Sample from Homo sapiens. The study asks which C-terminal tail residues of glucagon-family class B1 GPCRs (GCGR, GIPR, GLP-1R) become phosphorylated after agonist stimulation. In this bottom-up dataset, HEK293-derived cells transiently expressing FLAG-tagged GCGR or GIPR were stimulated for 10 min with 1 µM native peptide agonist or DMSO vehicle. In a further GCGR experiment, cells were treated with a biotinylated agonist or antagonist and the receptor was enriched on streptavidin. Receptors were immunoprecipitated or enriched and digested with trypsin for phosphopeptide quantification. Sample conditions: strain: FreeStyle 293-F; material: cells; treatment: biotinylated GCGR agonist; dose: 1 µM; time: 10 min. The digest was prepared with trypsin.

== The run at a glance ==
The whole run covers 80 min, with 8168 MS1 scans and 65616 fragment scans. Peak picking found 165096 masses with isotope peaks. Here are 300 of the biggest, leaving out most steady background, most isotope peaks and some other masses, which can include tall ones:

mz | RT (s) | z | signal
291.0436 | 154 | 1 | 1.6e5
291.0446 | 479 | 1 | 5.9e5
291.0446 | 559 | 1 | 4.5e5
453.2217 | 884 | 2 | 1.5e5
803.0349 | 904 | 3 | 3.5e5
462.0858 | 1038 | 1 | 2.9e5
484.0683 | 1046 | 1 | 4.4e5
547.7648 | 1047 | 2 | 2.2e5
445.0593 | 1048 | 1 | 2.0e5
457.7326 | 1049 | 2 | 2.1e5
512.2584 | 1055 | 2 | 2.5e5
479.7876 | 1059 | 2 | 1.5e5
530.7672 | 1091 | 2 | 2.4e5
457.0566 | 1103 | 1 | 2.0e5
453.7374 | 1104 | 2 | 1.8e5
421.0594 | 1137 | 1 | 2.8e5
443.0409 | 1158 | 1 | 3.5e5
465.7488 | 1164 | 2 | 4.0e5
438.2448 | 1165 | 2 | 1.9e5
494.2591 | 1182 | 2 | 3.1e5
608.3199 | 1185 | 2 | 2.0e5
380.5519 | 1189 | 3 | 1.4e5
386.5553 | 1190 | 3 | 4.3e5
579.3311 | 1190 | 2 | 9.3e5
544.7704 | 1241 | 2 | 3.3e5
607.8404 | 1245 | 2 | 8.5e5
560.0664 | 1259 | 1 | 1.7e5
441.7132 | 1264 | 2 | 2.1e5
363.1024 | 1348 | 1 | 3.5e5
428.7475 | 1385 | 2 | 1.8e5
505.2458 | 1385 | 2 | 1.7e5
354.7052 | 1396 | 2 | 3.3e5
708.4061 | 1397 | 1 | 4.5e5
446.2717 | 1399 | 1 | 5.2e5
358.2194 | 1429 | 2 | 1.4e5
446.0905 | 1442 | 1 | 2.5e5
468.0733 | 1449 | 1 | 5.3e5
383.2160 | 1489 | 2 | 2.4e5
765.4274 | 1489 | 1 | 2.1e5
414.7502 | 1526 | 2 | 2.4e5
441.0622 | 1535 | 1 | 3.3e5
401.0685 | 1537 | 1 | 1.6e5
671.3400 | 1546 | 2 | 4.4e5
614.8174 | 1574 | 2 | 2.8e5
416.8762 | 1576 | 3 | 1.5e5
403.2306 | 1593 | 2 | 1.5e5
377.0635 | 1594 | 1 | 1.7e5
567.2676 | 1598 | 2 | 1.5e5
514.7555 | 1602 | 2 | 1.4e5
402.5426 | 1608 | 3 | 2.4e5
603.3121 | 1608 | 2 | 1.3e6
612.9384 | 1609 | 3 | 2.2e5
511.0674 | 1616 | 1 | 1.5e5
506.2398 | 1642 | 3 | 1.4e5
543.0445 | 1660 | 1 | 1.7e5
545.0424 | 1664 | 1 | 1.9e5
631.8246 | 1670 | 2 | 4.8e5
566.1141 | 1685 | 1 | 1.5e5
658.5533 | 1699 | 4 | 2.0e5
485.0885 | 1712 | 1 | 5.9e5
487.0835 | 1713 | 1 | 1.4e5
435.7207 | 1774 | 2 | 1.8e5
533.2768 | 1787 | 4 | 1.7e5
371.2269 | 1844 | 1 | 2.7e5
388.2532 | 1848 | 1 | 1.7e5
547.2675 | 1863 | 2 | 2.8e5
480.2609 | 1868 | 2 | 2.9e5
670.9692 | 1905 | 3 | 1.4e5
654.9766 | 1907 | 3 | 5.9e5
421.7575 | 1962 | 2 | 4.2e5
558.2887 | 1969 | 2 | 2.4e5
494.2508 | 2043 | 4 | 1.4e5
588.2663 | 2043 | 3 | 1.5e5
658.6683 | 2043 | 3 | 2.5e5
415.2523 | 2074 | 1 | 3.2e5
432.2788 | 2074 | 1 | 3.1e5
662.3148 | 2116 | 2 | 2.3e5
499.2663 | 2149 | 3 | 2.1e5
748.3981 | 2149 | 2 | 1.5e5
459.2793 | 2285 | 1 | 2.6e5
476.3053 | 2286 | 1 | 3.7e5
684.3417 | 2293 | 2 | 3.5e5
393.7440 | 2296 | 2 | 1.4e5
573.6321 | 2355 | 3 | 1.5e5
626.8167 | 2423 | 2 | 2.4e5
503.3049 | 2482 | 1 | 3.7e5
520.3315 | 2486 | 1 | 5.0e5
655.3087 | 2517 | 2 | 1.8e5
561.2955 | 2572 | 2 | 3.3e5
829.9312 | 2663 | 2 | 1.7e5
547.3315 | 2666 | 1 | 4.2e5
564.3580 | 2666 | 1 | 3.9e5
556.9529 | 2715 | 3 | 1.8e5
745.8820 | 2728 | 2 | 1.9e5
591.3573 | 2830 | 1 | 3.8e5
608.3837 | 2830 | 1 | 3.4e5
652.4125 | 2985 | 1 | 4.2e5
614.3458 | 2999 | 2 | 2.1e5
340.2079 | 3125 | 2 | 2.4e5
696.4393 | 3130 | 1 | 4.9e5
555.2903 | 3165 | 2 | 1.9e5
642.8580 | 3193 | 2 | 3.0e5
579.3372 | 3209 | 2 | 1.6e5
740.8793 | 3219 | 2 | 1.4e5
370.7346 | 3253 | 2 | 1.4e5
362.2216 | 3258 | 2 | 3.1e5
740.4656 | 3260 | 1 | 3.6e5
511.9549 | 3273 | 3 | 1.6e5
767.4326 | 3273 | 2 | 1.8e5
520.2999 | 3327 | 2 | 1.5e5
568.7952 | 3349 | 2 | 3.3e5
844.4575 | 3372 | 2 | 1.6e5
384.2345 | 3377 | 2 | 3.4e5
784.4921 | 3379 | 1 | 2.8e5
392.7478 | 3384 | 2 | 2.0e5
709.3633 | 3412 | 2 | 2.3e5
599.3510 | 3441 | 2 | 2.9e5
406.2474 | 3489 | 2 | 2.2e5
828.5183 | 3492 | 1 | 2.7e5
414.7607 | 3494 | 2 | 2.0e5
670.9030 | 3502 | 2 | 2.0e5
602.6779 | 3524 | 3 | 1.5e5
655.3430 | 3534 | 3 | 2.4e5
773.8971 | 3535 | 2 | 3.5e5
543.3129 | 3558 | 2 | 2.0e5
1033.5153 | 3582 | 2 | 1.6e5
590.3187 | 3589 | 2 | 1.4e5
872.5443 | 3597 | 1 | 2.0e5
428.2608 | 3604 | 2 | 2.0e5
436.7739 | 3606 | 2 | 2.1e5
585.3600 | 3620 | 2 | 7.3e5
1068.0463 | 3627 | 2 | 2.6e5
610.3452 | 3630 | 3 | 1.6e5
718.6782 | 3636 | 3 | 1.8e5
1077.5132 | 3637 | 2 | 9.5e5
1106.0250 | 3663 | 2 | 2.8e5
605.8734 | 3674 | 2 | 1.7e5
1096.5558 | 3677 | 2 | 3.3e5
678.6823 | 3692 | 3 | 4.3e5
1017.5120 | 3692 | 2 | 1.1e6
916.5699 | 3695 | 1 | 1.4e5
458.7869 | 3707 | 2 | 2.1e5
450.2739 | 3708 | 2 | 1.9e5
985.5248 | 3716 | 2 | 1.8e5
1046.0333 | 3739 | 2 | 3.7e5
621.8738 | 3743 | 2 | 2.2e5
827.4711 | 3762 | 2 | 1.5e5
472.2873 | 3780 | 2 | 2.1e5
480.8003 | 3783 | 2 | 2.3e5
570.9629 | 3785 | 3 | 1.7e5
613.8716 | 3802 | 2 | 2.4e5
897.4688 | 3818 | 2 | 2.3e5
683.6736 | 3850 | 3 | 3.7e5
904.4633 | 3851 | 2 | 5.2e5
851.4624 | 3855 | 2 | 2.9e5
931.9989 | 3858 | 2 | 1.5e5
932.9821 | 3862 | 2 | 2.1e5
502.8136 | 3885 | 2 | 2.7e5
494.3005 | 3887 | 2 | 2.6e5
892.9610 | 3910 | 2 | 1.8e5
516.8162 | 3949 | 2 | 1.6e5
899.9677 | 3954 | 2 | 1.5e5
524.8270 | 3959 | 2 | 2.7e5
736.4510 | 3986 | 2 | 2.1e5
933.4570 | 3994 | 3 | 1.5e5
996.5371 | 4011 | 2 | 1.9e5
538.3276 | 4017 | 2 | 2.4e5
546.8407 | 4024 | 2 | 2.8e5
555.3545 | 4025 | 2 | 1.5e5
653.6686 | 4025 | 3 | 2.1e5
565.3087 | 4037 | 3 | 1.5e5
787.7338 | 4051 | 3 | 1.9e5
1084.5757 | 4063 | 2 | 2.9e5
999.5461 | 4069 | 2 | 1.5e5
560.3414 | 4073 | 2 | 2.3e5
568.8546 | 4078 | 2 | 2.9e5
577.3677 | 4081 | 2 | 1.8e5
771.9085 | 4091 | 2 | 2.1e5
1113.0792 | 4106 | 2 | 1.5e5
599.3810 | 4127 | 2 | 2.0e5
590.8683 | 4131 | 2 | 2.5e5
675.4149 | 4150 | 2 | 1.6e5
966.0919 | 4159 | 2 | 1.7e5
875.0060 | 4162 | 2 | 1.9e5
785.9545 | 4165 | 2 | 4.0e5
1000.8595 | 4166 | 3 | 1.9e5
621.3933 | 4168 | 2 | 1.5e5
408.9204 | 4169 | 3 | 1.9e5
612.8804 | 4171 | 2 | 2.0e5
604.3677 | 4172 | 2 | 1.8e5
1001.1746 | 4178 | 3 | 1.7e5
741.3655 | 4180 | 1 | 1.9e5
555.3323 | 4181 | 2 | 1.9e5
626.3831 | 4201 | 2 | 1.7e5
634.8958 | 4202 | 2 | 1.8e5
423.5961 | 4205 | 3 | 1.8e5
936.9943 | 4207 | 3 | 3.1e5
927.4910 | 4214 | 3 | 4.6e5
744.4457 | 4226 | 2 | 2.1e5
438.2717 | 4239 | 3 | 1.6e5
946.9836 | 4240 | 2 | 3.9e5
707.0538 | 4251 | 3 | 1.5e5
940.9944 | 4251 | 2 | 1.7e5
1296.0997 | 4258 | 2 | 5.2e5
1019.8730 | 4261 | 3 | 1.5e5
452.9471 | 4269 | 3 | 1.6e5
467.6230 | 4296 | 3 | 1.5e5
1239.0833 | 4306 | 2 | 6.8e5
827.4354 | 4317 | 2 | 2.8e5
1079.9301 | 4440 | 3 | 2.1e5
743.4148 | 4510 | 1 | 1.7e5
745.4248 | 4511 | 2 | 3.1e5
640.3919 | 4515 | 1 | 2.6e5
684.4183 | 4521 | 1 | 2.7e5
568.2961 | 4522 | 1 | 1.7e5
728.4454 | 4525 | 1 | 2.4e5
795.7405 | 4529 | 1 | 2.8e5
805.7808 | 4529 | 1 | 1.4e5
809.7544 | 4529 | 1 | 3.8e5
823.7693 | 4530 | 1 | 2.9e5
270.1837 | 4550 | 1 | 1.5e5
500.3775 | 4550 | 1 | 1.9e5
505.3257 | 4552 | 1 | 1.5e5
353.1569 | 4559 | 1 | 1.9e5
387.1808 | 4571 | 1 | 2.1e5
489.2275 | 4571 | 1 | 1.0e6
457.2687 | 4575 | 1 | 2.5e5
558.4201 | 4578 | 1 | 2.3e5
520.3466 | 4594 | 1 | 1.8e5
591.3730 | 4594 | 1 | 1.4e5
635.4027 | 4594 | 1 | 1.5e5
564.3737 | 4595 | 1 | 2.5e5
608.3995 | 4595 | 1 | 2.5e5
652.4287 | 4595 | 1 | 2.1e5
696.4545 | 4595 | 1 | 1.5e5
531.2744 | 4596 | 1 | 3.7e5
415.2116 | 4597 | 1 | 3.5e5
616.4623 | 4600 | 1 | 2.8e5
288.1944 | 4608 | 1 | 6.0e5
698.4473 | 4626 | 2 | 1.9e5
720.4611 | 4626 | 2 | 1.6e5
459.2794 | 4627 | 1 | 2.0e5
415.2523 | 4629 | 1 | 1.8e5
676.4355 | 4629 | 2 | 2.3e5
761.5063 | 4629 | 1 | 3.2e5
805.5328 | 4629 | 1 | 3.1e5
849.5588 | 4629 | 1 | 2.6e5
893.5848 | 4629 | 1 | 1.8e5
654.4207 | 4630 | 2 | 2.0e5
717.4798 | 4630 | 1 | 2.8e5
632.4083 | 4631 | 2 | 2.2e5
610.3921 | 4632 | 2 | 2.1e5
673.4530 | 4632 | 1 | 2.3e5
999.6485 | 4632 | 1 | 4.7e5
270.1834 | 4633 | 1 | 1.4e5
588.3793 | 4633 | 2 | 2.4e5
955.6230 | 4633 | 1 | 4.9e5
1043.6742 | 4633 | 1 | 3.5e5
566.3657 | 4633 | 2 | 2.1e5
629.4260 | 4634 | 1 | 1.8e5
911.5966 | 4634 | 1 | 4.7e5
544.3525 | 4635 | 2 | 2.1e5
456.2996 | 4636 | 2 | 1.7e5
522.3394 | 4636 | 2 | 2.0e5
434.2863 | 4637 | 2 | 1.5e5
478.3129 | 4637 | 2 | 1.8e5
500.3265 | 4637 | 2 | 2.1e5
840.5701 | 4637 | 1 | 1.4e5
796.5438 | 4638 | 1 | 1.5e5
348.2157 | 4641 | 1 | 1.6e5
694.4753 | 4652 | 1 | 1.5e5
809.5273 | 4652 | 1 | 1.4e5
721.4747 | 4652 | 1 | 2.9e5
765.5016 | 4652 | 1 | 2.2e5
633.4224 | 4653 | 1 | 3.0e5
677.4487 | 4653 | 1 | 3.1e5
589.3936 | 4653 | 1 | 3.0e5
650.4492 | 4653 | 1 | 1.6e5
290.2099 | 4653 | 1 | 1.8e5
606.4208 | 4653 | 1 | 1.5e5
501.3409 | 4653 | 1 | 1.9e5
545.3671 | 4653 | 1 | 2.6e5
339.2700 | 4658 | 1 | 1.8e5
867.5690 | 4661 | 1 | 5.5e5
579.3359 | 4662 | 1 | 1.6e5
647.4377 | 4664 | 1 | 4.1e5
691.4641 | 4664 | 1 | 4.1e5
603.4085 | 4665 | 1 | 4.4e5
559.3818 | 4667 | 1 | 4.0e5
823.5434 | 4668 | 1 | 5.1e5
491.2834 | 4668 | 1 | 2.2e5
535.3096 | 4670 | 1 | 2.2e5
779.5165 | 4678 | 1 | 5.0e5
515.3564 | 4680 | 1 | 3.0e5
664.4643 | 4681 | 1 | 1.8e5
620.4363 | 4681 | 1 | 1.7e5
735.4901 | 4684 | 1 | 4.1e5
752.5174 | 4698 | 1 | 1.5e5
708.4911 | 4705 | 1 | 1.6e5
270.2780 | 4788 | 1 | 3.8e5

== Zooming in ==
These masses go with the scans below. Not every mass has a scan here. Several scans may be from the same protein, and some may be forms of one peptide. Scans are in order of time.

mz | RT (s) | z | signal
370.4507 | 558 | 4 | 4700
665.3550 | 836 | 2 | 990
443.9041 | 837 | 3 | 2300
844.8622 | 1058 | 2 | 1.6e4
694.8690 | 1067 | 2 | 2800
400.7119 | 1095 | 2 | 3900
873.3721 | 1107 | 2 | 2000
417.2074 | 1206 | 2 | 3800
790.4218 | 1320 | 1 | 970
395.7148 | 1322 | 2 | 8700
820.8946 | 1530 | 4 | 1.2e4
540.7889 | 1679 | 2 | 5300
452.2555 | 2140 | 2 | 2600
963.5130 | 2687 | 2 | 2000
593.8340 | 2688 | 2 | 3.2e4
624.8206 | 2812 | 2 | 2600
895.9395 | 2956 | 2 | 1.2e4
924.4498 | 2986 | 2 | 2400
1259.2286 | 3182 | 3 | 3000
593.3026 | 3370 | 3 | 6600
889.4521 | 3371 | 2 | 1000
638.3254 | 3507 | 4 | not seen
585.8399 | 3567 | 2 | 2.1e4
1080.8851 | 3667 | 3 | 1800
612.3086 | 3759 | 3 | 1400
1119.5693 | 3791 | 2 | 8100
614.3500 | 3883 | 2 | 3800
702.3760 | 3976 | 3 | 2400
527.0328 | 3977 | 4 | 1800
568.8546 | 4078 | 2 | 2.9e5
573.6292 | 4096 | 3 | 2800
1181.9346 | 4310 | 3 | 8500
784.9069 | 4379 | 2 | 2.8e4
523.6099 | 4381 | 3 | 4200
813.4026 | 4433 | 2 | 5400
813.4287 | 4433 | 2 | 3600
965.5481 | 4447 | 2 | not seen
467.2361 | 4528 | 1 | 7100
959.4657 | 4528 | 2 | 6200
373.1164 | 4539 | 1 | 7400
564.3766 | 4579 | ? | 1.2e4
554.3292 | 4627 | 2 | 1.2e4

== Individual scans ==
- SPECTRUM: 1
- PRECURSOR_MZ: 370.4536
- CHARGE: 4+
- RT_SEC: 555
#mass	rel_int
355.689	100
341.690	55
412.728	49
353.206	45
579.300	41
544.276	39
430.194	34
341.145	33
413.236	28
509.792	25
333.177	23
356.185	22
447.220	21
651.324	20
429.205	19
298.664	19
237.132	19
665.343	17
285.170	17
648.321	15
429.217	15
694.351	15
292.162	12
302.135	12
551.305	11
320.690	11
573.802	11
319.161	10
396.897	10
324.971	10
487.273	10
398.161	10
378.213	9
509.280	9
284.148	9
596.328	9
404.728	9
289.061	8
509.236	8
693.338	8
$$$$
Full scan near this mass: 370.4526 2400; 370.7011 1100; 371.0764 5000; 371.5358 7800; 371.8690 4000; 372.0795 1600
Proposed sequence: (cam)-RRPENPKPQDGK
Reliability: 40%
Fragment ions: 319.161 y3; 447.220 y4; 544.276 y5; 596.328 b4; 298.664 b4++; 355.689 b5++; 302.135 y3-NH3; 429.205 y4-H2O; 430.194 y4-NH3; 353.206 b2-NH3; 579.300 b4-NH3; 693.338 b5-NH3; 341.145 internal-PEN

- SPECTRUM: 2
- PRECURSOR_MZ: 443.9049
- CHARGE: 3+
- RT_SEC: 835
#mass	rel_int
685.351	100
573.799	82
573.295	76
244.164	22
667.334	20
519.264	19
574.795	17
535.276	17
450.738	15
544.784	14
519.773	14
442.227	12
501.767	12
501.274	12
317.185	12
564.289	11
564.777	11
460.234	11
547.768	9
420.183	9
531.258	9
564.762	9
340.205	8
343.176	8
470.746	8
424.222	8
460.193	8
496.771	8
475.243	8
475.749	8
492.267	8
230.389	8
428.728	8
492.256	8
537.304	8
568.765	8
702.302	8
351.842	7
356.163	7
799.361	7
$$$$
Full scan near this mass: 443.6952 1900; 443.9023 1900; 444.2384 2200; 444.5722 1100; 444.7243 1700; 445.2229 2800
Proposed sequence: AIGSTSKPQESPK
Reliability: 99%
Fragment ions: 244.164 y2; 460.234 y4; 685.351 y6; 343.176 y6++; 450.738 y8++; 501.274 y9++; 544.784 y10++; 573.295 y11++; 442.227 y4-H2O; 667.334 y6-H2O; 492.256 y9-H2O++; 564.289 y11-H2O++; 564.777 y11-NH3++; 573.799 y11++ M+1

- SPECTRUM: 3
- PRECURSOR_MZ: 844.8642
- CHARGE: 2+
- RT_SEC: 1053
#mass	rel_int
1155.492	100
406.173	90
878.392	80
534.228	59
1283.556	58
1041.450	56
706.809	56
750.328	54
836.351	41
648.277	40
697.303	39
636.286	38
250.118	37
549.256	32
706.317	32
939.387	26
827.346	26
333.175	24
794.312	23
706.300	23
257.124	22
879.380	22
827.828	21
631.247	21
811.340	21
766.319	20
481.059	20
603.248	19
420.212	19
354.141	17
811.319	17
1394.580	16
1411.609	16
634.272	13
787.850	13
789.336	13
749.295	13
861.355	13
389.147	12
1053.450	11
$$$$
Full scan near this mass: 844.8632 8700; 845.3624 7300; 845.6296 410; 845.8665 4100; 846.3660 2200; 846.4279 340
Proposed sequence: NYQQNYQNSESGEK
Reliability: 99%
Fragment ions: 333.175 y3; 420.212 y4; 549.256 y5; 636.286 y6; 750.328 y7; 878.392 y8; 1041.450 y9; 1155.492 y10; 1283.556 y11; 1411.609 y12; 706.300 y12++; 787.850 y13++; 406.173 b3; 534.228 b4; 648.277 b5; 811.340 b6; 939.387 b7; 1053.450 b8; 861.355 y8-NH3; 1394.580 y12-NH3; 697.303 y12-H2O++; 389.147 b3-NH3; 631.247 b5-NH3; 794.312 b6-NH3; 250.118 a2; 836.351 precursor-NH3++; 257.124 internal-QQ

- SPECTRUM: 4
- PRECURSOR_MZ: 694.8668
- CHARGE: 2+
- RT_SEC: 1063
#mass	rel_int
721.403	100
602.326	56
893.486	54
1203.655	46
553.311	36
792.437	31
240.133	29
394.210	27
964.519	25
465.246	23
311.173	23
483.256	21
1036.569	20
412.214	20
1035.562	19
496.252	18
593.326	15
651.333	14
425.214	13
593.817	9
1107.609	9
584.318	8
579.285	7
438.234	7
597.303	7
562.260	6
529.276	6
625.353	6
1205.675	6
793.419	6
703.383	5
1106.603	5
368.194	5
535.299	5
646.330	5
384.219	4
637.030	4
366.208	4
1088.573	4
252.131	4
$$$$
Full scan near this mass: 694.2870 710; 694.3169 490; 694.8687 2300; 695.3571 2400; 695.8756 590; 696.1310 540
Proposed sequence: (cam)-GAPAAATAPAPTAHK
Reliability: 75%
Fragment ions: 553.311 y5; 721.403 y7; 792.437 y8; 893.486 y9; 964.519 y10; 1035.562 y11; 1106.603 y12; 1203.655 y13; 602.326 y13++; 425.214 b5; 496.252 b6; 597.303 b7; 535.299 y5-H2O; 703.383 y7-H2O; 438.234 y9-H2O++; 1088.573 y12-H2O; 593.326 y13-H2O++; 593.817 y13-NH3++; 579.285 b7-H2O; 240.133 internal-APA; 311.173 internal-APAA; 483.256 internal-PAAATA; 1036.569 y11 M+1

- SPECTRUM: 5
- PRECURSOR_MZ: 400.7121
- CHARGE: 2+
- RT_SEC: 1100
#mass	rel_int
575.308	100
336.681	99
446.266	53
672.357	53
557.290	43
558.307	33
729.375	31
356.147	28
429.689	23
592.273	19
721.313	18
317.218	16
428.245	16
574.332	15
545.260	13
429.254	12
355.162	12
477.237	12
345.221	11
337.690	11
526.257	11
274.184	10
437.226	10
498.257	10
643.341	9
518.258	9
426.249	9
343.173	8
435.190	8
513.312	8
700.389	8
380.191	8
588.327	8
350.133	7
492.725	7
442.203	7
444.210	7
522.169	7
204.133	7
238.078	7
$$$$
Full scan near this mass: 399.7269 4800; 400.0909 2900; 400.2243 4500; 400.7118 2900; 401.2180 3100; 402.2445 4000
Proposed sequence: AGPEELGK
Reliability: 99%
Fragment ions: 204.133 y2; 317.218 y3; 446.266 y4; 575.308 y5; 672.357 y6; 336.681 y6++; 729.375 y7; 355.162 b4; 428.245 y4-H2O; 557.290 y5-H2O; 356.147 internal-PEE

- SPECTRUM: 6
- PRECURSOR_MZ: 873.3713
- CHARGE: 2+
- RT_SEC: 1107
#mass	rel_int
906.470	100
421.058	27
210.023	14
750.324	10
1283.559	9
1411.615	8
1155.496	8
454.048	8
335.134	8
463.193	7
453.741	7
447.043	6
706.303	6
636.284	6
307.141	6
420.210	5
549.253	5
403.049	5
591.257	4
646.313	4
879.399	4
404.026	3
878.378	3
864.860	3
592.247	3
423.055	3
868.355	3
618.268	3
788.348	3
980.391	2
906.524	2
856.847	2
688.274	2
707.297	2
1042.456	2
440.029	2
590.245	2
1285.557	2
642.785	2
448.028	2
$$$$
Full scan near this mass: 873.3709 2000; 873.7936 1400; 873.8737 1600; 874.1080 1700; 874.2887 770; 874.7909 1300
Relative to scan 3, the neutral mass is about 57.01 Da heavier. Shared peaks include scan 3's y5, y6, y7, y8, y10, y11, y12 and y12++. Moved by the same mass: scan 3's b3 to 463.193, b4 to 591.257, b6 to 868.355.
Proposed sequence: (cam)-NYQQNYQNSESGEK
Reliability: 70%
Fragment ions: 420.210 y4; 549.253 y5; 636.284 y6; 750.324 y7; 878.378 y8; 1155.496 y10; 1283.559 y11; 1411.615 y12; 706.303 y12++; 335.134 b2; 463.193 b3; 591.257 b4; 868.355 b6; 618.268 y6-H2O; 688.274 b5-NH3; 307.141 a2; 864.860 precursor-NH3++

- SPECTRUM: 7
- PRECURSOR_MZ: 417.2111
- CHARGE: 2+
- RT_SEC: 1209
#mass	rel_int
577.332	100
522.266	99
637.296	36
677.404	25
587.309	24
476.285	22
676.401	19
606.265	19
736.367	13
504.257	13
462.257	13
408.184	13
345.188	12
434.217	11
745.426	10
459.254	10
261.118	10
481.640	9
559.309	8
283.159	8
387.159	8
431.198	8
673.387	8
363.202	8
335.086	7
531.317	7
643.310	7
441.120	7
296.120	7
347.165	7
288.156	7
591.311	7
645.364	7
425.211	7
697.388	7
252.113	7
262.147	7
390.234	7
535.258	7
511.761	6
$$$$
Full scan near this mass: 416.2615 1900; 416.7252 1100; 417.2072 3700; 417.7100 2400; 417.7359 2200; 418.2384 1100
Proposed sequence: PVDPYSR
Reliability: 99%
Fragment ions: 262.147 y2; 425.211 y3; 522.266 y4; 637.296 y5; 736.367 y6; 408.184 y3-NH3; 504.257 y4-H2O

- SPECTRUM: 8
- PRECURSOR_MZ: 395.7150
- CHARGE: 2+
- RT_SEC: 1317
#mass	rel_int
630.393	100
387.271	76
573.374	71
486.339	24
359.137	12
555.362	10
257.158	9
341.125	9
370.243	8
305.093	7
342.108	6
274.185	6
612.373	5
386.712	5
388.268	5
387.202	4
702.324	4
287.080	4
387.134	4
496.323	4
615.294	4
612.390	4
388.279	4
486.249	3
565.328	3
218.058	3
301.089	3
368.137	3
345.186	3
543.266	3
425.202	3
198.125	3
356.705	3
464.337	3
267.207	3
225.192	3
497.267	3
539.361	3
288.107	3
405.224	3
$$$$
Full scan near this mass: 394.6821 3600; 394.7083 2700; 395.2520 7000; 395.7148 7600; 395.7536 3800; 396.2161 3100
Proposed sequence: C(cam)GSVLVR
Reliability: 99%
Fragment ions: 274.185 y2; 387.271 y3; 486.339 y4; 573.374 y5; 630.393 y6; 218.058 b2; 305.093 b3; 257.158 y2-NH3; 370.243 y3-NH3; 555.362 y5-H2O; 612.390 y6-H2O; 287.080 b3-H2O; 386.712 precursor-H2O++; 387.202 precursor-NH3++

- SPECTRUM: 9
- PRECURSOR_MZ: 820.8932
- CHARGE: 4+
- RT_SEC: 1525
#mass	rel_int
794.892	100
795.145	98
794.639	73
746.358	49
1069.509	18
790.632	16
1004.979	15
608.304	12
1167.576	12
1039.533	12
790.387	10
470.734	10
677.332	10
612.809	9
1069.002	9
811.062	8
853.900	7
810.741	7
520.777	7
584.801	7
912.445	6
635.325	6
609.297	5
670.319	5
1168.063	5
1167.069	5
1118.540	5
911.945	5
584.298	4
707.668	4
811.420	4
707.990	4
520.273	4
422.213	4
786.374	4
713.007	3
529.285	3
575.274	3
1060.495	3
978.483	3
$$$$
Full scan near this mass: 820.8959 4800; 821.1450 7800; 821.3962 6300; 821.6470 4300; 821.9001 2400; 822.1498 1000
Proposed sequence: RPQYSNPPVQGEVM(cam)EGADNQGAGEQGRPVR
Reliability: 15%
Runners-up: RPQYSNPPVQGEVMEGAD(cam)NQGAGEQGRPVR [5%]; RPQYSNPPVQGEVMEGADNQGAGE(cam)QGRPVR [5%]; RPQYSNPPVQGEVME(cam)GADNQGAGEQGRPVR [5%]
These differ only in where the modification sits.
Fragment ions (best match): 746.358 b6; 422.213 b7++; 470.734 b8++; 1039.533 b9; 520.273 b9++; 584.298 b10++; 612.809 b11++; 677.332 b12++

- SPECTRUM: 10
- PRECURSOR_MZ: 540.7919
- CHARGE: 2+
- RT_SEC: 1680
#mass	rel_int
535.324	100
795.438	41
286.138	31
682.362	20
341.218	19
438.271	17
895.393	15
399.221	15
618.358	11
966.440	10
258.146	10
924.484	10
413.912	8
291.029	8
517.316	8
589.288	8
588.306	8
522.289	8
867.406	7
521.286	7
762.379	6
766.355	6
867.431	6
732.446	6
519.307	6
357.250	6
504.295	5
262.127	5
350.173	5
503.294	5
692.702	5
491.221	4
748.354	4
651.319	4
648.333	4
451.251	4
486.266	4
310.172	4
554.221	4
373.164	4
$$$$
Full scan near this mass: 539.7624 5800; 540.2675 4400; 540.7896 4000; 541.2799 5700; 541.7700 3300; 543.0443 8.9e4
Proposed sequence: not identified

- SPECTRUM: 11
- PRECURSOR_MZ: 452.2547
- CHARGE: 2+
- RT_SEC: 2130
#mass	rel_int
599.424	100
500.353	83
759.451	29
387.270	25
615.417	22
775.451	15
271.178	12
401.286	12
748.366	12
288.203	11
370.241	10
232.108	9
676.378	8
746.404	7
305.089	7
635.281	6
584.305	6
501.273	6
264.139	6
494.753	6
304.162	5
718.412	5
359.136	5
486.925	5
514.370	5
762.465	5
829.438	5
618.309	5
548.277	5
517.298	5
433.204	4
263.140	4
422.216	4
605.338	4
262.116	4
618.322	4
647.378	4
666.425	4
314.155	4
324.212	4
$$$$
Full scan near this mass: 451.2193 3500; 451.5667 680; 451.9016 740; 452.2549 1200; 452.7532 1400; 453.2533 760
Relative to scan 8, this peptide measures about 113.08 Da heavier. The peaks in common include scan 8's b3. Moved by the same mass: that scan's y2 to 387.270 (y3 here), y3 to 500.353 (y4 here), y4 to 599.424 (y5 here).
Proposed sequence: C(cam)GSVLVRL
Reliability: 95%
Fragment ions: 288.203 y2; 387.270 y3; 500.353 y4; 599.424 y5; 305.089 b3; 271.178 y2-NH3; 370.241 y3-NH3

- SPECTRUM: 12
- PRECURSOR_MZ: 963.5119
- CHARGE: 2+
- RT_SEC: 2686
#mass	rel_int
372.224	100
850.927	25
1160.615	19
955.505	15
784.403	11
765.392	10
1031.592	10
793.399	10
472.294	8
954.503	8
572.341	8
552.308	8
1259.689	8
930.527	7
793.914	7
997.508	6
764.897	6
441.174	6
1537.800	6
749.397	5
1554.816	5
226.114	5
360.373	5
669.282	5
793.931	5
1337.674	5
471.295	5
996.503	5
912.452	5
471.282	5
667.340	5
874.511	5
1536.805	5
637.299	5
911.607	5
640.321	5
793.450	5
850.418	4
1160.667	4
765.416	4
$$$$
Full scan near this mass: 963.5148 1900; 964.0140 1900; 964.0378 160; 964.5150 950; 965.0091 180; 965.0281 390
Proposed sequence: LLNGPGDVETGTSITVPQK
Reliability: 99%
Fragment ions: 372.224 y3; 471.295 y4; 572.341 y5; 930.527 y9; 1031.592 y10; 1160.615 y11; 1259.689 y12; 764.897 y15++; 793.399 y16++; 850.418 y17++; 552.308 b6; 667.340 b7; 996.503 b10; 1554.816 b16; 784.403 y16-H2O++; 749.397 b8-NH3; 1337.674 b14-NH3; 1536.805 b16-H2O; 1537.800 b16-NH3; 954.503 precursor-H2O++; 765.392 y15++ M+1; 997.508 b10 M+1

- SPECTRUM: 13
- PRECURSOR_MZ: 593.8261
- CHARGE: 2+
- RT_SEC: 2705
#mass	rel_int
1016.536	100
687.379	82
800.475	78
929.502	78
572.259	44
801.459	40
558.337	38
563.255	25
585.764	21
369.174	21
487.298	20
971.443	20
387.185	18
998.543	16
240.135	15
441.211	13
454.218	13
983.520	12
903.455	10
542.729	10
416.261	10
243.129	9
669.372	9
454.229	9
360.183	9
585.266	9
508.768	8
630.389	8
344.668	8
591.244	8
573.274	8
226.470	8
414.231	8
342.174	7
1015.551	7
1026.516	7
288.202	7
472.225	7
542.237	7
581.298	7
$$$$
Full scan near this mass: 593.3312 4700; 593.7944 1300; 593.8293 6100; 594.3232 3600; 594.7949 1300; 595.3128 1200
Proposed sequence: (cam)-LSELEAALQR
Reliability: 85%
Fragment ions: 416.261 y3; 487.298 y4; 558.337 y5; 687.379 y6; 929.502 y8; 1016.536 y9; 508.768 y9++; 387.185 b3; 669.372 y6-H2O; 240.135 b2-H2O; 369.174 b3-H2O

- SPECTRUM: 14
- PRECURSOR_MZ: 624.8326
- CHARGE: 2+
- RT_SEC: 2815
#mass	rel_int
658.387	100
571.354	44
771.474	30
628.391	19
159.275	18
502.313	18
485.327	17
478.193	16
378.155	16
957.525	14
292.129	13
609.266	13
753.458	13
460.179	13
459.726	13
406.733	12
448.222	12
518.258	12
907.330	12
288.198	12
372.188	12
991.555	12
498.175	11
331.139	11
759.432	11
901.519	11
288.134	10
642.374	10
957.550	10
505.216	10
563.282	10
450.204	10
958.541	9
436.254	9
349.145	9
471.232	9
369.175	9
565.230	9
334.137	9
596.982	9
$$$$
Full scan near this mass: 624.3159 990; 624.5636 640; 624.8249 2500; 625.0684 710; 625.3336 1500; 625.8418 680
Proposed sequence: SGFGEISSPVIR
Reliability: 99%
Fragment ions: 288.198 y2; 571.354 y5; 658.387 y6; 771.474 y7; 957.525 y9; 292.129 b3; 349.145 b4; 478.193 b5; 753.458 y7-H2O; 331.139 b4-H2O; 460.179 b5-H2O; 334.137 internal-FGE

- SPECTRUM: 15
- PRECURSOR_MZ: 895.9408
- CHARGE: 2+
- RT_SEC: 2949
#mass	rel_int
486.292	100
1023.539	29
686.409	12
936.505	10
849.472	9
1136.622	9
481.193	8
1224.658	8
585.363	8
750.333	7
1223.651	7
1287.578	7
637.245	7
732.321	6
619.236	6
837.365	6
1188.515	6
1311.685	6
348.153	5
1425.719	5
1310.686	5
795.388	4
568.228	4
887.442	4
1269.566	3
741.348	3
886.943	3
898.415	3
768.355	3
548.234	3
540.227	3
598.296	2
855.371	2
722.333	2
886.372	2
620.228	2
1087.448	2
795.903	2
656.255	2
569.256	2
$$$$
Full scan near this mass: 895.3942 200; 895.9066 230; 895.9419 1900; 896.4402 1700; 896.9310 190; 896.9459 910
Proposed sequence: TTYDSSLSSYTVPLEK
Reliability: 99%
Fragment ions: 486.292 y4; 585.363 y5; 686.409 y6; 849.472 y7; 936.505 y8; 1023.539 y9; 1136.622 y10; 1223.651 y11; 1310.686 y12; 1425.719 y13; 481.193 b4; 568.228 b5; 855.371 b8; 348.153 b3-H2O; 637.245 b6-H2O; 750.333 b7-H2O; 837.365 b8-H2O; 1087.448 b10-H2O; 1188.515 b11-H2O; 1287.578 b12-H2O; 540.227 a5; 886.943 precursor-H2O++; 887.442 precursor-H2O++ M+1; 1224.658 y11 M+1; 1311.685 y12 M+1

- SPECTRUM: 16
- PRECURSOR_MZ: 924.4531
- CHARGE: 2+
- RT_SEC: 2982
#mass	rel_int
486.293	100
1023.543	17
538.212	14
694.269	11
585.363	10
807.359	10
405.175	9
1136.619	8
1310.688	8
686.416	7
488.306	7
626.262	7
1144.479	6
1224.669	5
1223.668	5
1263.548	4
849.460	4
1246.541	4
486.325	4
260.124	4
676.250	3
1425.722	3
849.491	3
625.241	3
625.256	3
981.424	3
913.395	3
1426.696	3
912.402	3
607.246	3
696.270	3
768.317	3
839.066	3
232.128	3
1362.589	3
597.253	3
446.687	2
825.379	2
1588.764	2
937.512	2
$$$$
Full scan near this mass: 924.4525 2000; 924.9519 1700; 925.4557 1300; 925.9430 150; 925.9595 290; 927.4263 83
Compared with scan 15, the neutral mass is about 57.02 Da heavier. The peaks in common include scan 15's y5, y6, y7, y9, y10, y11, y12 and y13. Shifted by that mass: that scan's b4 to 538.212, b5 to 625.241, b8 to 912.402.
Proposed sequence: (cam)-TTYDSSLSSYTVPLEK
Reliability: 65%
Fragment ions: 486.293 y4; 585.363 y5; 686.416 y6; 849.460 y7; 1023.543 y9; 1136.619 y10; 1223.668 y11; 1310.688 y12; 1425.722 y13; 1588.764 y14; 260.124 b2; 538.212 b4; 625.241 b5; 825.379 b7; 912.402 b8; 1263.548 b11; 1362.589 b12; 405.175 b3-H2O; 607.246 b5-H2O; 694.269 b6-H2O; 807.359 b7-H2O; 981.424 b9-H2O; 1144.479 b10-H2O; 232.128 a2; 597.253 a5; 1224.669 y11 M+1

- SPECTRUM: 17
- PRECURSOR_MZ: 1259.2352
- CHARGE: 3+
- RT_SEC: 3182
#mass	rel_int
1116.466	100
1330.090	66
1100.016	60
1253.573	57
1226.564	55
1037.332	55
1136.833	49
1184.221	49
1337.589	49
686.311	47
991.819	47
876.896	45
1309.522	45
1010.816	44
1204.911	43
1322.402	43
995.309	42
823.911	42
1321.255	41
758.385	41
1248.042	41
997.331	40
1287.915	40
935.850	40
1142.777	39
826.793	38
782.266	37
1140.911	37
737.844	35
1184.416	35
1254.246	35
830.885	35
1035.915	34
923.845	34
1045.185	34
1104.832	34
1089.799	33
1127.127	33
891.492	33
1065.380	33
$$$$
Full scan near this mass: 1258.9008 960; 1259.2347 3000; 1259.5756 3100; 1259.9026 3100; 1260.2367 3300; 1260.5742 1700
Proposed sequence: unidentified

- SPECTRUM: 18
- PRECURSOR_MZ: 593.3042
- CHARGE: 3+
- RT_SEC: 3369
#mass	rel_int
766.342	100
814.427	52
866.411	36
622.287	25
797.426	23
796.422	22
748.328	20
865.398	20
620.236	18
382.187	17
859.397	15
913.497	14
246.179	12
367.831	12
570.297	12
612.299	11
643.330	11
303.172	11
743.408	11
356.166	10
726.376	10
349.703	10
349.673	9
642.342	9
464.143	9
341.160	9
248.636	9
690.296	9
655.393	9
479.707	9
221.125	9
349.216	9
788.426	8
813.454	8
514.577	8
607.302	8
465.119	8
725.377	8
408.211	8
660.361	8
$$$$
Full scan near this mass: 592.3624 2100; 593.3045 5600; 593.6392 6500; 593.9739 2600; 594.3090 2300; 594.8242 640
Proposed sequence: MLHFLTAVVGSTC(cam)DVK
Reliability: 90%
Fragment ions: 246.179 y2; 622.287 y5; 766.342 y7; 865.398 y8; 382.187 b3; 642.342 b5; 814.427 b7; 913.497 b8; 748.328 y7-H2O; 725.377 b6-H2O; 796.422 b7-H2O; 464.143 internal-STC(cam)D

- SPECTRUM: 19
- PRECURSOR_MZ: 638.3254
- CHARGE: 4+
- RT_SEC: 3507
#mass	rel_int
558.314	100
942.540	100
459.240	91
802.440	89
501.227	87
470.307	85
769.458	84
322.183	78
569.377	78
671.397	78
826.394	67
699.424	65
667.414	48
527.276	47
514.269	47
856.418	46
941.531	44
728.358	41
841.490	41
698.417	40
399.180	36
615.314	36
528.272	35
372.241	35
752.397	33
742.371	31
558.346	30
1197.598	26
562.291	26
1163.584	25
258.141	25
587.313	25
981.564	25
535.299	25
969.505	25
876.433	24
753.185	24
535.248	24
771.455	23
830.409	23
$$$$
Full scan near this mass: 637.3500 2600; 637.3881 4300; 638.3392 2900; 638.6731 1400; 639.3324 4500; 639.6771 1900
Proposed sequence: REDIVDTM(ox)VFKPSDVMLVHFR
Reliability: 90%
Fragment ions: 322.183 y2; 459.240 y3; 558.314 y4; 671.397 y5; 802.440 y6; 1197.598 y20++; 514.269 b4; 728.358 b6

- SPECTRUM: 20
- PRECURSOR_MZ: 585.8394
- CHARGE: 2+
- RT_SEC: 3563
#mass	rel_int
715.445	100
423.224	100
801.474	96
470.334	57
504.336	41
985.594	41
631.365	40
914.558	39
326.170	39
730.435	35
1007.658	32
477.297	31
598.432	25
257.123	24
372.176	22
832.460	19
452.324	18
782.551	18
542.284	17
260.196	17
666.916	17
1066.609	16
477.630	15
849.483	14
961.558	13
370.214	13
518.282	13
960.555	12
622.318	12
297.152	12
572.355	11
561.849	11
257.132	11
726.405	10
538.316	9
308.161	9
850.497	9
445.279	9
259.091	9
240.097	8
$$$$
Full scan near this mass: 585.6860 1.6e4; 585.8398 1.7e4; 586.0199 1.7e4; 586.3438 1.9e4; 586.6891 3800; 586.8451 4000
Proposed sequence: NAAIAVLEELK
Reliability: 99%
Fragment ions: 260.196 y2; 518.282 y4; 631.365 y5; 730.435 y6; 801.474 y7; 914.558 y8; 985.594 y9; 257.123 b3; 370.214 b4; 240.097 b3-NH3; 372.176 internal-LEE
Looks chimeric with: DPLPPLDPQAIKPILK, charge 3, m/z 585.69; its peaks: 326.170 b3; 423.224 b4; 470.334 y4; 598.432 y5; 782.551 y7; 1007.658 y9

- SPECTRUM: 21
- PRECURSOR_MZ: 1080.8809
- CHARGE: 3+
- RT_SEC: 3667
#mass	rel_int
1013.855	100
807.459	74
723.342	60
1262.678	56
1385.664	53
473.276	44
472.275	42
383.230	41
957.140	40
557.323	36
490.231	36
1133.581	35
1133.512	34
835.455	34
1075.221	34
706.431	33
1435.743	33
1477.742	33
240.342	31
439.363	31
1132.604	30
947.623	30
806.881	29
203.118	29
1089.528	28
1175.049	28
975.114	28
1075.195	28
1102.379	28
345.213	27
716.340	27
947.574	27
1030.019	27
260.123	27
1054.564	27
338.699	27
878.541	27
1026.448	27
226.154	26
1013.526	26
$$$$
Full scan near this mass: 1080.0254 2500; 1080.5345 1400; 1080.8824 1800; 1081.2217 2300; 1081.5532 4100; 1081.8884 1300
Proposed sequence: unknown

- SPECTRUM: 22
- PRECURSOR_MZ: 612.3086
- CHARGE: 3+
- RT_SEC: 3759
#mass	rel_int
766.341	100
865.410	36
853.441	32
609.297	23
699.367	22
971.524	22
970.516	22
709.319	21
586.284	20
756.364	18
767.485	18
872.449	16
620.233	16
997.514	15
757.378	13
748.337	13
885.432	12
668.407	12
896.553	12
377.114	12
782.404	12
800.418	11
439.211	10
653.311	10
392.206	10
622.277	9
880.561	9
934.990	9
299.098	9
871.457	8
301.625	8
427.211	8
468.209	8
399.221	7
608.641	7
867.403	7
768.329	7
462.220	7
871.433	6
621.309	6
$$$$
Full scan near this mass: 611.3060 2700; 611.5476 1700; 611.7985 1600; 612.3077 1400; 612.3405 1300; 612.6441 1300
Compared with scan 18, this peptide measures about 57.01 Da heavier. The peaks in common include scan 18's y5, y7 and y8. Moved by the same mass: that scan's b3 to 439.211, b5 to 699.367, b7 to 871.457, b8 to 970.516.
Proposed sequence: (cam)-MLHFLTAVVGSTC(cam)DVK
Reliability: 55%
Runners-up: MLH(cam)FLTAVVGSTC(cam)DVK [15%]
These differ only in where the modification sits.
Fragment ions (best match): 622.277 y5; 709.319 y6; 766.341 y7; 865.410 y8; 439.211 b3; 586.284 b4; 699.367 b5; 800.418 b6; 871.457 b7; 970.516 b8; 748.337 y7-H2O; 782.404 b6-H2O; 853.441 b7-H2O; 377.114 internal-TC(cam)D; 971.524 b8 M+1

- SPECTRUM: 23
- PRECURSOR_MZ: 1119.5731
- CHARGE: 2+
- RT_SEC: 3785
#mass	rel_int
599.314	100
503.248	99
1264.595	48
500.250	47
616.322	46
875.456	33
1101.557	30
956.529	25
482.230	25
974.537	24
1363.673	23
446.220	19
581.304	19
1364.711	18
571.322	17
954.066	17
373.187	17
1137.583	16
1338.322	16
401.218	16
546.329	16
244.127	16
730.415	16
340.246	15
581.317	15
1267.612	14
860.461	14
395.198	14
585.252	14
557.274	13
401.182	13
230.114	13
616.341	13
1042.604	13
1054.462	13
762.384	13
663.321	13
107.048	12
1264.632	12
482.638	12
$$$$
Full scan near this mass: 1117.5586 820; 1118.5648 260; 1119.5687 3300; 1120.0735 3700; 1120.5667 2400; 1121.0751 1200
Proposed sequence: GSVAGGAVYLVYDQELLGPSDK
Reliability: 90%
Fragment ions: 446.220 y4; 503.248 y5; 616.322 y6; 1101.557 y10; 1264.595 y11; 1363.673 y12; 244.127 b3; 500.250 b7; 599.314 b8; 762.384 b9; 875.456 b10; 974.537 b11; 1137.583 b12; 482.230 b7-H2O; 581.304 b8-H2O; 956.529 b11-H2O; 571.322 a8

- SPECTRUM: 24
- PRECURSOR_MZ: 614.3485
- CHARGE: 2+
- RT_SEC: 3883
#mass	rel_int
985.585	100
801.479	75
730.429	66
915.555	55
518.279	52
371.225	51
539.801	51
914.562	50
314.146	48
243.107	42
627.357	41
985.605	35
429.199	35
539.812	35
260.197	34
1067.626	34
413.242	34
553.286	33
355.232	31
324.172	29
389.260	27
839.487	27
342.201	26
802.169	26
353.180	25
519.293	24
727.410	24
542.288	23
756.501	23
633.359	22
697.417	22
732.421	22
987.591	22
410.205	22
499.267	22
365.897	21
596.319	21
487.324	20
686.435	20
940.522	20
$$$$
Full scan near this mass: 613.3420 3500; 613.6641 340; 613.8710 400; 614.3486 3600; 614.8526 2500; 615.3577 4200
Compared with scan 20, the neutral mass is about 57.02 Da heavier. Recurring here: that scan's y2, y4, y6, y7, y8 and y9. Moved by the same mass: scan 20's b3 to 314.146.
Proposed sequence: (cam)-NAAIAVLEELK
Reliability: 70%
Fragment ions: 260.197 y2; 518.279 y4; 730.429 y6; 801.479 y7; 914.562 y8; 985.585 y9; 243.107 b2; 314.146 b3; 371.225 y3-H2O; 410.205 b4-NH3; 342.201 internal-VLE; 355.232 internal-AIAV

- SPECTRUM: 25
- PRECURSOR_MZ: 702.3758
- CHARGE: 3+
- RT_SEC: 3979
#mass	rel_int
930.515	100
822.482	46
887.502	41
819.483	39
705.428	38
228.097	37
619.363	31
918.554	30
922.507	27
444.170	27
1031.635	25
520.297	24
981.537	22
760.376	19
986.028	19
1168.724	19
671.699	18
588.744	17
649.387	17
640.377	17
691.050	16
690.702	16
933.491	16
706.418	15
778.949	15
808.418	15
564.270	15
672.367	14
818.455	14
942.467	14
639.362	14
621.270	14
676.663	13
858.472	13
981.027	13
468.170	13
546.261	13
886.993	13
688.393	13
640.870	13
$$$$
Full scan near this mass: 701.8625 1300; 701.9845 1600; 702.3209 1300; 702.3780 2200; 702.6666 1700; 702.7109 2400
Proposed sequence: (cam)-STSESFIQHIVSLVHHVK
Reliability: 85%
Fragment ions: 520.297 y4; 619.363 y5; 819.483 y7; 918.554 y8; 1031.635 y9; 705.428 y12++; 778.949 y13++; 822.482 y14++; 886.993 y15++; 930.515 y16++; 981.027 y17++; 640.377 y11-NH3++; 228.097 b2-H2O; 444.170 b4-H2O; 981.537 y17++ M+1

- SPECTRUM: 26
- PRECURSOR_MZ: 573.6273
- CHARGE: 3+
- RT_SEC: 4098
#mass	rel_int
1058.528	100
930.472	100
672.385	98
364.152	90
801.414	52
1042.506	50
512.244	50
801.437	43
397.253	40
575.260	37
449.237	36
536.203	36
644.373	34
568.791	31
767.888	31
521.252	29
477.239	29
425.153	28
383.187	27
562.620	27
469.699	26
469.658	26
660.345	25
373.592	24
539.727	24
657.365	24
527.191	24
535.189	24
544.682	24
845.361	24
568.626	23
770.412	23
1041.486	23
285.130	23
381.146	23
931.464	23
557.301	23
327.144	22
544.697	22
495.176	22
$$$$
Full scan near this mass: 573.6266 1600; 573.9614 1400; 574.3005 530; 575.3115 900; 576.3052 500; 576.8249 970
Proposed sequence: ALTDFIQEEFQHLK
Reliability: 90%
Fragment ions: 397.253 y3; 672.385 y5; 801.437 y6; 930.472 y7; 1058.528 y8; 767.888 y12++; 1041.486 y8-NH3; 521.252 y8-NH3++; 383.187 b4-H2O; 364.152 internal-TDF; 477.239 internal-LTDF

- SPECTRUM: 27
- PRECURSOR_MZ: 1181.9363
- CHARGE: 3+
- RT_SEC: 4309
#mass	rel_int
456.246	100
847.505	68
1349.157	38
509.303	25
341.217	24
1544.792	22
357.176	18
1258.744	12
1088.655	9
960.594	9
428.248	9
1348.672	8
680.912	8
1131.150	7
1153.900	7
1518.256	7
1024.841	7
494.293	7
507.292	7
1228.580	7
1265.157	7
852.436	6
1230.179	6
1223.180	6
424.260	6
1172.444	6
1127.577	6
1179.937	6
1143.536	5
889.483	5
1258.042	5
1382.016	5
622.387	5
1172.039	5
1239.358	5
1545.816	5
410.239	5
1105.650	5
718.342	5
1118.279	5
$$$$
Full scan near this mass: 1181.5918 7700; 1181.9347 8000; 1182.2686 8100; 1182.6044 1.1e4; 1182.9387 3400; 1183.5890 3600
Proposed sequence: AGEVVPPAMYQFSQYVC(cam)QQTGLQIPQLPAPPK with an M+1 precursor
Reliability: 35%
Runners-up: AGEVVPPAMYQFSQYVC(cam)Q(deam)QTGLQIPQLPAPPK [20%]; AGEVVPPAMYQFSQYVC(cam)QQ(deam)TGLQIPQLPAPPK [15%]; AGEVVPPAMYQFSQ(deam)YVC(cam)QQTGLQIPQLPAPPK [15%]
Fragment ions (best match): 341.217 y3; 509.303 y5; 622.387 y6; 847.505 y8; 424.260 y8++; 960.594 y9; 1088.655 y10; 1258.744 y12; 357.176 b4; 456.246 b5; 852.436 b9; 1143.536 b11; 428.248 a5; 410.239 internal-QLPA; 507.292 internal-PQLPA

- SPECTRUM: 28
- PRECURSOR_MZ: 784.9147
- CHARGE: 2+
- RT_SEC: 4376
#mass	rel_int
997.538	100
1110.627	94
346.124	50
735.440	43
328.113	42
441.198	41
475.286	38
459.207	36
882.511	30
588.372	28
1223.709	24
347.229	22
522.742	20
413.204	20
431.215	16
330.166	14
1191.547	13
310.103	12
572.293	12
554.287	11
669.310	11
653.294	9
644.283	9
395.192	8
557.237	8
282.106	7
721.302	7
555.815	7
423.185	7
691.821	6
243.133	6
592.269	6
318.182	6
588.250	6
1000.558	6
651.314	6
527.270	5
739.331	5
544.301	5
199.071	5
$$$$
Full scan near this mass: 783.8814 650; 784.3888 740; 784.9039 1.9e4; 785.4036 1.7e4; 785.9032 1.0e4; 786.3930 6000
Proposed sequence: ESEIIDFFLGASLK
Reliability: 99%
Fragment ions: 347.229 y3; 475.286 y5; 588.372 y6; 735.440 y7; 882.511 y8; 997.538 y9; 1110.627 y10; 555.815 y10++; 1223.709 y11; 346.124 b3; 459.207 b4; 572.293 b5; 199.071 b2-H2O; 328.113 b3-H2O; 441.198 b4-H2O; 554.287 b5-H2O; 669.310 b6-H2O; 431.215 a4; 544.301 a5; 243.133 internal-EI; 318.182 internal-FLG; 330.166 internal-SEI

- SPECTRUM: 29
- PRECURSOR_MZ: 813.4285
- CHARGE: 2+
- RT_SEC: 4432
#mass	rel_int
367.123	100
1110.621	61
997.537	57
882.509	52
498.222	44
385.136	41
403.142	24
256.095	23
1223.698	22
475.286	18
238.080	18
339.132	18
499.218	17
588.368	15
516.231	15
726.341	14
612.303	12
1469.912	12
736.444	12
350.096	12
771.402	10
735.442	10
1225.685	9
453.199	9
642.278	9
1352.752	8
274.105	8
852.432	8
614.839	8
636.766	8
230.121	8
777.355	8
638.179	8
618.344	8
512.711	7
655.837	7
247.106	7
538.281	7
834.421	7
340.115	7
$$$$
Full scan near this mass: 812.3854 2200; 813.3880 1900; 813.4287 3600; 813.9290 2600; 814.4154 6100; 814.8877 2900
Relative to scan 28, this peptide measures about 57.03 Da heavier. The peaks in common include that scan's y5, y6, y7, y8, y9, y10 and y11. Shifted by that mass: scan 28's b3 to 403.142, b4 to 516.231.
Proposed sequence: (cam)-ESEIIDFFLGASLK
Reliability: 70%
Fragment ions: 475.286 y5; 588.368 y6; 735.442 y7; 882.509 y8; 997.537 y9; 1110.621 y10; 1223.698 y11; 1352.752 y12; 274.105 b2; 403.142 b3; 516.231 b4; 256.095 b2-H2O; 385.136 b3-H2O; 498.222 b4-H2O; 726.341 b6-H2O

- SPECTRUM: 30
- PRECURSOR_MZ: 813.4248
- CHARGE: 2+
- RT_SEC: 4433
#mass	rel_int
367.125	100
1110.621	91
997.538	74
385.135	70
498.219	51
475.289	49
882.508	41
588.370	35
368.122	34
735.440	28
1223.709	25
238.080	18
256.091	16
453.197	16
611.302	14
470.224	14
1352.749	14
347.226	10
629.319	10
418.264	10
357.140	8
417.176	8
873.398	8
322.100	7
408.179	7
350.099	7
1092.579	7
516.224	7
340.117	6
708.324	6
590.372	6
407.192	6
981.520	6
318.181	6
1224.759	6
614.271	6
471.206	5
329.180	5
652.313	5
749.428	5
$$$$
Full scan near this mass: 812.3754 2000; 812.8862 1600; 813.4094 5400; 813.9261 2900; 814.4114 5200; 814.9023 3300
Proposed sequence: (cam)-ESEIIDFFLGASLK
Reliability: 45%
Runners-up: E(cam)SEIIDFFLGASLK [20%]
These differ only in where the modification sits.
Fragment ions (best match): 347.226 y3; 418.264 y4; 475.289 y5; 588.370 y6; 735.440 y7; 882.508 y8; 997.538 y9; 1110.621 y10; 1223.709 y11; 1352.749 y12; 516.224 b4; 629.319 b5; 256.091 b2-H2O; 385.135 b3-H2O; 498.219 b4-H2O; 611.302 b5-H2O; 873.398 b7-H2O; 318.181 internal-FLG; 329.180 internal-LGAS

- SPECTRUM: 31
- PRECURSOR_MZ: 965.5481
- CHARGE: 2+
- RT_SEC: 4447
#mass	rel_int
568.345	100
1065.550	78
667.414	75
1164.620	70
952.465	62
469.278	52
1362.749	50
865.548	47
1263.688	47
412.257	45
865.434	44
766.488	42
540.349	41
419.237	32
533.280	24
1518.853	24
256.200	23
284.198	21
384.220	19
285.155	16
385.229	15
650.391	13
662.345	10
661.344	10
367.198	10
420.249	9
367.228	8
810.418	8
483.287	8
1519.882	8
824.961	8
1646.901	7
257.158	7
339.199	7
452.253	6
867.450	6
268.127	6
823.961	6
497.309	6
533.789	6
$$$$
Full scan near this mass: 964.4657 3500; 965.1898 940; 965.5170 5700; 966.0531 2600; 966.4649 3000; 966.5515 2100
Proposed sequence: (cam)-ILQGVVVVLSGFQNPFR
Reliability: 70%
Fragment ions: 419.237 y3; 533.280 y4; 661.344 y5; 865.434 y7; 952.465 y8; 1065.550 y9; 1164.620 y10; 1263.688 y11; 1362.749 y12; 1518.853 y14; 1646.901 y15; 823.961 y15++; 284.198 b2; 412.257 b3; 469.278 b4; 568.345 b5; 667.414 b6; 766.488 b7; 865.548 b8; 452.253 b4-NH3; 650.391 b6-NH3; 256.200 a2; 540.349 a5; 285.155 internal-QGV

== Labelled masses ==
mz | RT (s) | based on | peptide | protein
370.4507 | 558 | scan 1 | (cam)-RRPENPKPQDGK (only a guess) | YBX1, if the peptide is right
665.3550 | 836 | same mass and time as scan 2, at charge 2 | AIGSTSKPQESPK | XRCC1
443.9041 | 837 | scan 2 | AIGSTSKPQESPK | XRCC1
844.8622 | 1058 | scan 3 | NYQQNYQNSESGEK | YBX1
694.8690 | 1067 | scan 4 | (cam)-GAPAAATAPAPTAHK (uncertain) | H1-10, if the peptide is right
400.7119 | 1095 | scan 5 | AGPEELGK | XRCC1
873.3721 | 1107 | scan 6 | (cam)-NYQQNYQNSESGEK (uncertain) | YBX1, if the peptide is right
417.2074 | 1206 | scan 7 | PVDPYSR | STAU1
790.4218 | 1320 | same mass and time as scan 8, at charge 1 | C(cam)GSVLVR | RPS2
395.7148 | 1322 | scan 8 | C(cam)GSVLVR | RPS2
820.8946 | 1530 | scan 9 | RPQYSNPPVQGEVM(cam)EGADNQGAGEQGRPVR (only a guess) | YBX1, if the peptide is right
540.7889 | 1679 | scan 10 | unlabelled | -
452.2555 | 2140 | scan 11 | C(cam)GSVLVRL | RPS2
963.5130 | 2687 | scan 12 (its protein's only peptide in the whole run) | LLNGPGDVETGTSITVPQK | TMEM165 (rests on one peptide)
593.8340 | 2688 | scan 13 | (cam)-LSELEAALQR | KRT8 (or a close relative)
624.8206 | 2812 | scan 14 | SGFGEISSPVIR | NUP107
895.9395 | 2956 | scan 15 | TTYDSSLSSYTVPLEK | ATXN2L
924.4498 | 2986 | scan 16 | (cam)-TTYDSSLSSYTVPLEK (uncertain) | ATXN2L, if the peptide is right
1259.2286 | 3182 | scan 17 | unlabelled | -
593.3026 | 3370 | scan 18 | MLHFLTAVVGSTC(cam)DVK | ATXN2L
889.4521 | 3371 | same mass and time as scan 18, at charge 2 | MLHFLTAVVGSTC(cam)DVK | ATXN2L
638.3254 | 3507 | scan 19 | REDIVDTM(ox)VFKPSDVMLVHFR | ATXN2L
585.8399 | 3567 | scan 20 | NAAIAVLEELK | STAU1
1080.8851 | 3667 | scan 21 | unlabelled | -
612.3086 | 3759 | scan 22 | (cam)-MLHFLTAVVGSTC(cam)DVK (uncertain) | ATXN2L, if the peptide is right
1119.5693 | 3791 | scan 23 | GSVAGGAVYLVYDQELLGPSDK | MICOS13
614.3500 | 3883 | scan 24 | (cam)-NAAIAVLEELK (uncertain) | STAU1, if the peptide is right
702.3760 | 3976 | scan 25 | (cam)-STSESFIQHIVSLVHHVK | BCLAF1
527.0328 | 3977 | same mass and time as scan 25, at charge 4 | (cam)-STSESFIQHIVSLVHHVK | BCLAF1
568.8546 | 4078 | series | likely a PEG-type polymer or detergent, one of a series with steps of C2H4O | -
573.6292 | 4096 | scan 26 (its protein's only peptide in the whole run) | ALTDFIQEEFQHLK | TAFAZZIN (rests on one peptide)
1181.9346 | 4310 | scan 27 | AGEVVPPAMYQFSQYVC(cam)QQTGLQIPQLPAPPK with an M+1 precursor (modification uncertain) | MICOS13
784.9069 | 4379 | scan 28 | ESEIIDFFLGASLK | RPS2
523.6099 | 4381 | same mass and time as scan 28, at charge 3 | ESEIIDFFLGASLK | RPS2
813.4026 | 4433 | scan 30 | (cam)-ESEIIDFFLGASLK (only a guess) | RPS2, if the peptide is right
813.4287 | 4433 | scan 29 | (cam)-ESEIIDFFLGASLK (uncertain) | RPS2, if the peptide is right
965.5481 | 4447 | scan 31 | (cam)-ILQGVVVVLSGFQNPFR (uncertain) | XRCC1, if the peptide is right
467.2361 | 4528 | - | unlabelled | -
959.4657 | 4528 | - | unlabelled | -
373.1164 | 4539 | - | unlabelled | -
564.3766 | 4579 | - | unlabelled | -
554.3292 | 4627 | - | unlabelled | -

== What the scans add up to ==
- Scans 2 and 5: 2 peptides of DNA repair protein XRCC1 (XRCC1, P18887). These scans cover residues 231-243 and 311-318 of its 633 residues. Scan 31 may belong here too.
- Scans 7 and 20: 2 peptides of Double-stranded RNA-binding protein Staufen homolog 1 (STAU1, O95793). These scans cover residues 92-98 and 240-250 of its 577 residues. Scan 24 may belong here too.
- Scans 8, 11 and 28: 3 peptides of Small ribosomal subunit protein uS5 (RPS2, P15880). These scans cover residues 90-103 and 188-195 of its 293 residues. Scans 29 and 30 may belong here too.
- Scans 15, 18 and 19: 3 peptides of Ataxin-2-like protein (ATXN2L, Q8WWM7). These scans cover residues 123-138, 176-196 and 268-283 of its 1075 residues. Scans 16 and 22 may belong here too.
- Scans 23 and 27: 2 peptides of MICOS complex subunit MIC13 (MICOS13, Q5XKP0). These scans cover residues 15-36 and 44-75 of its 118 residues.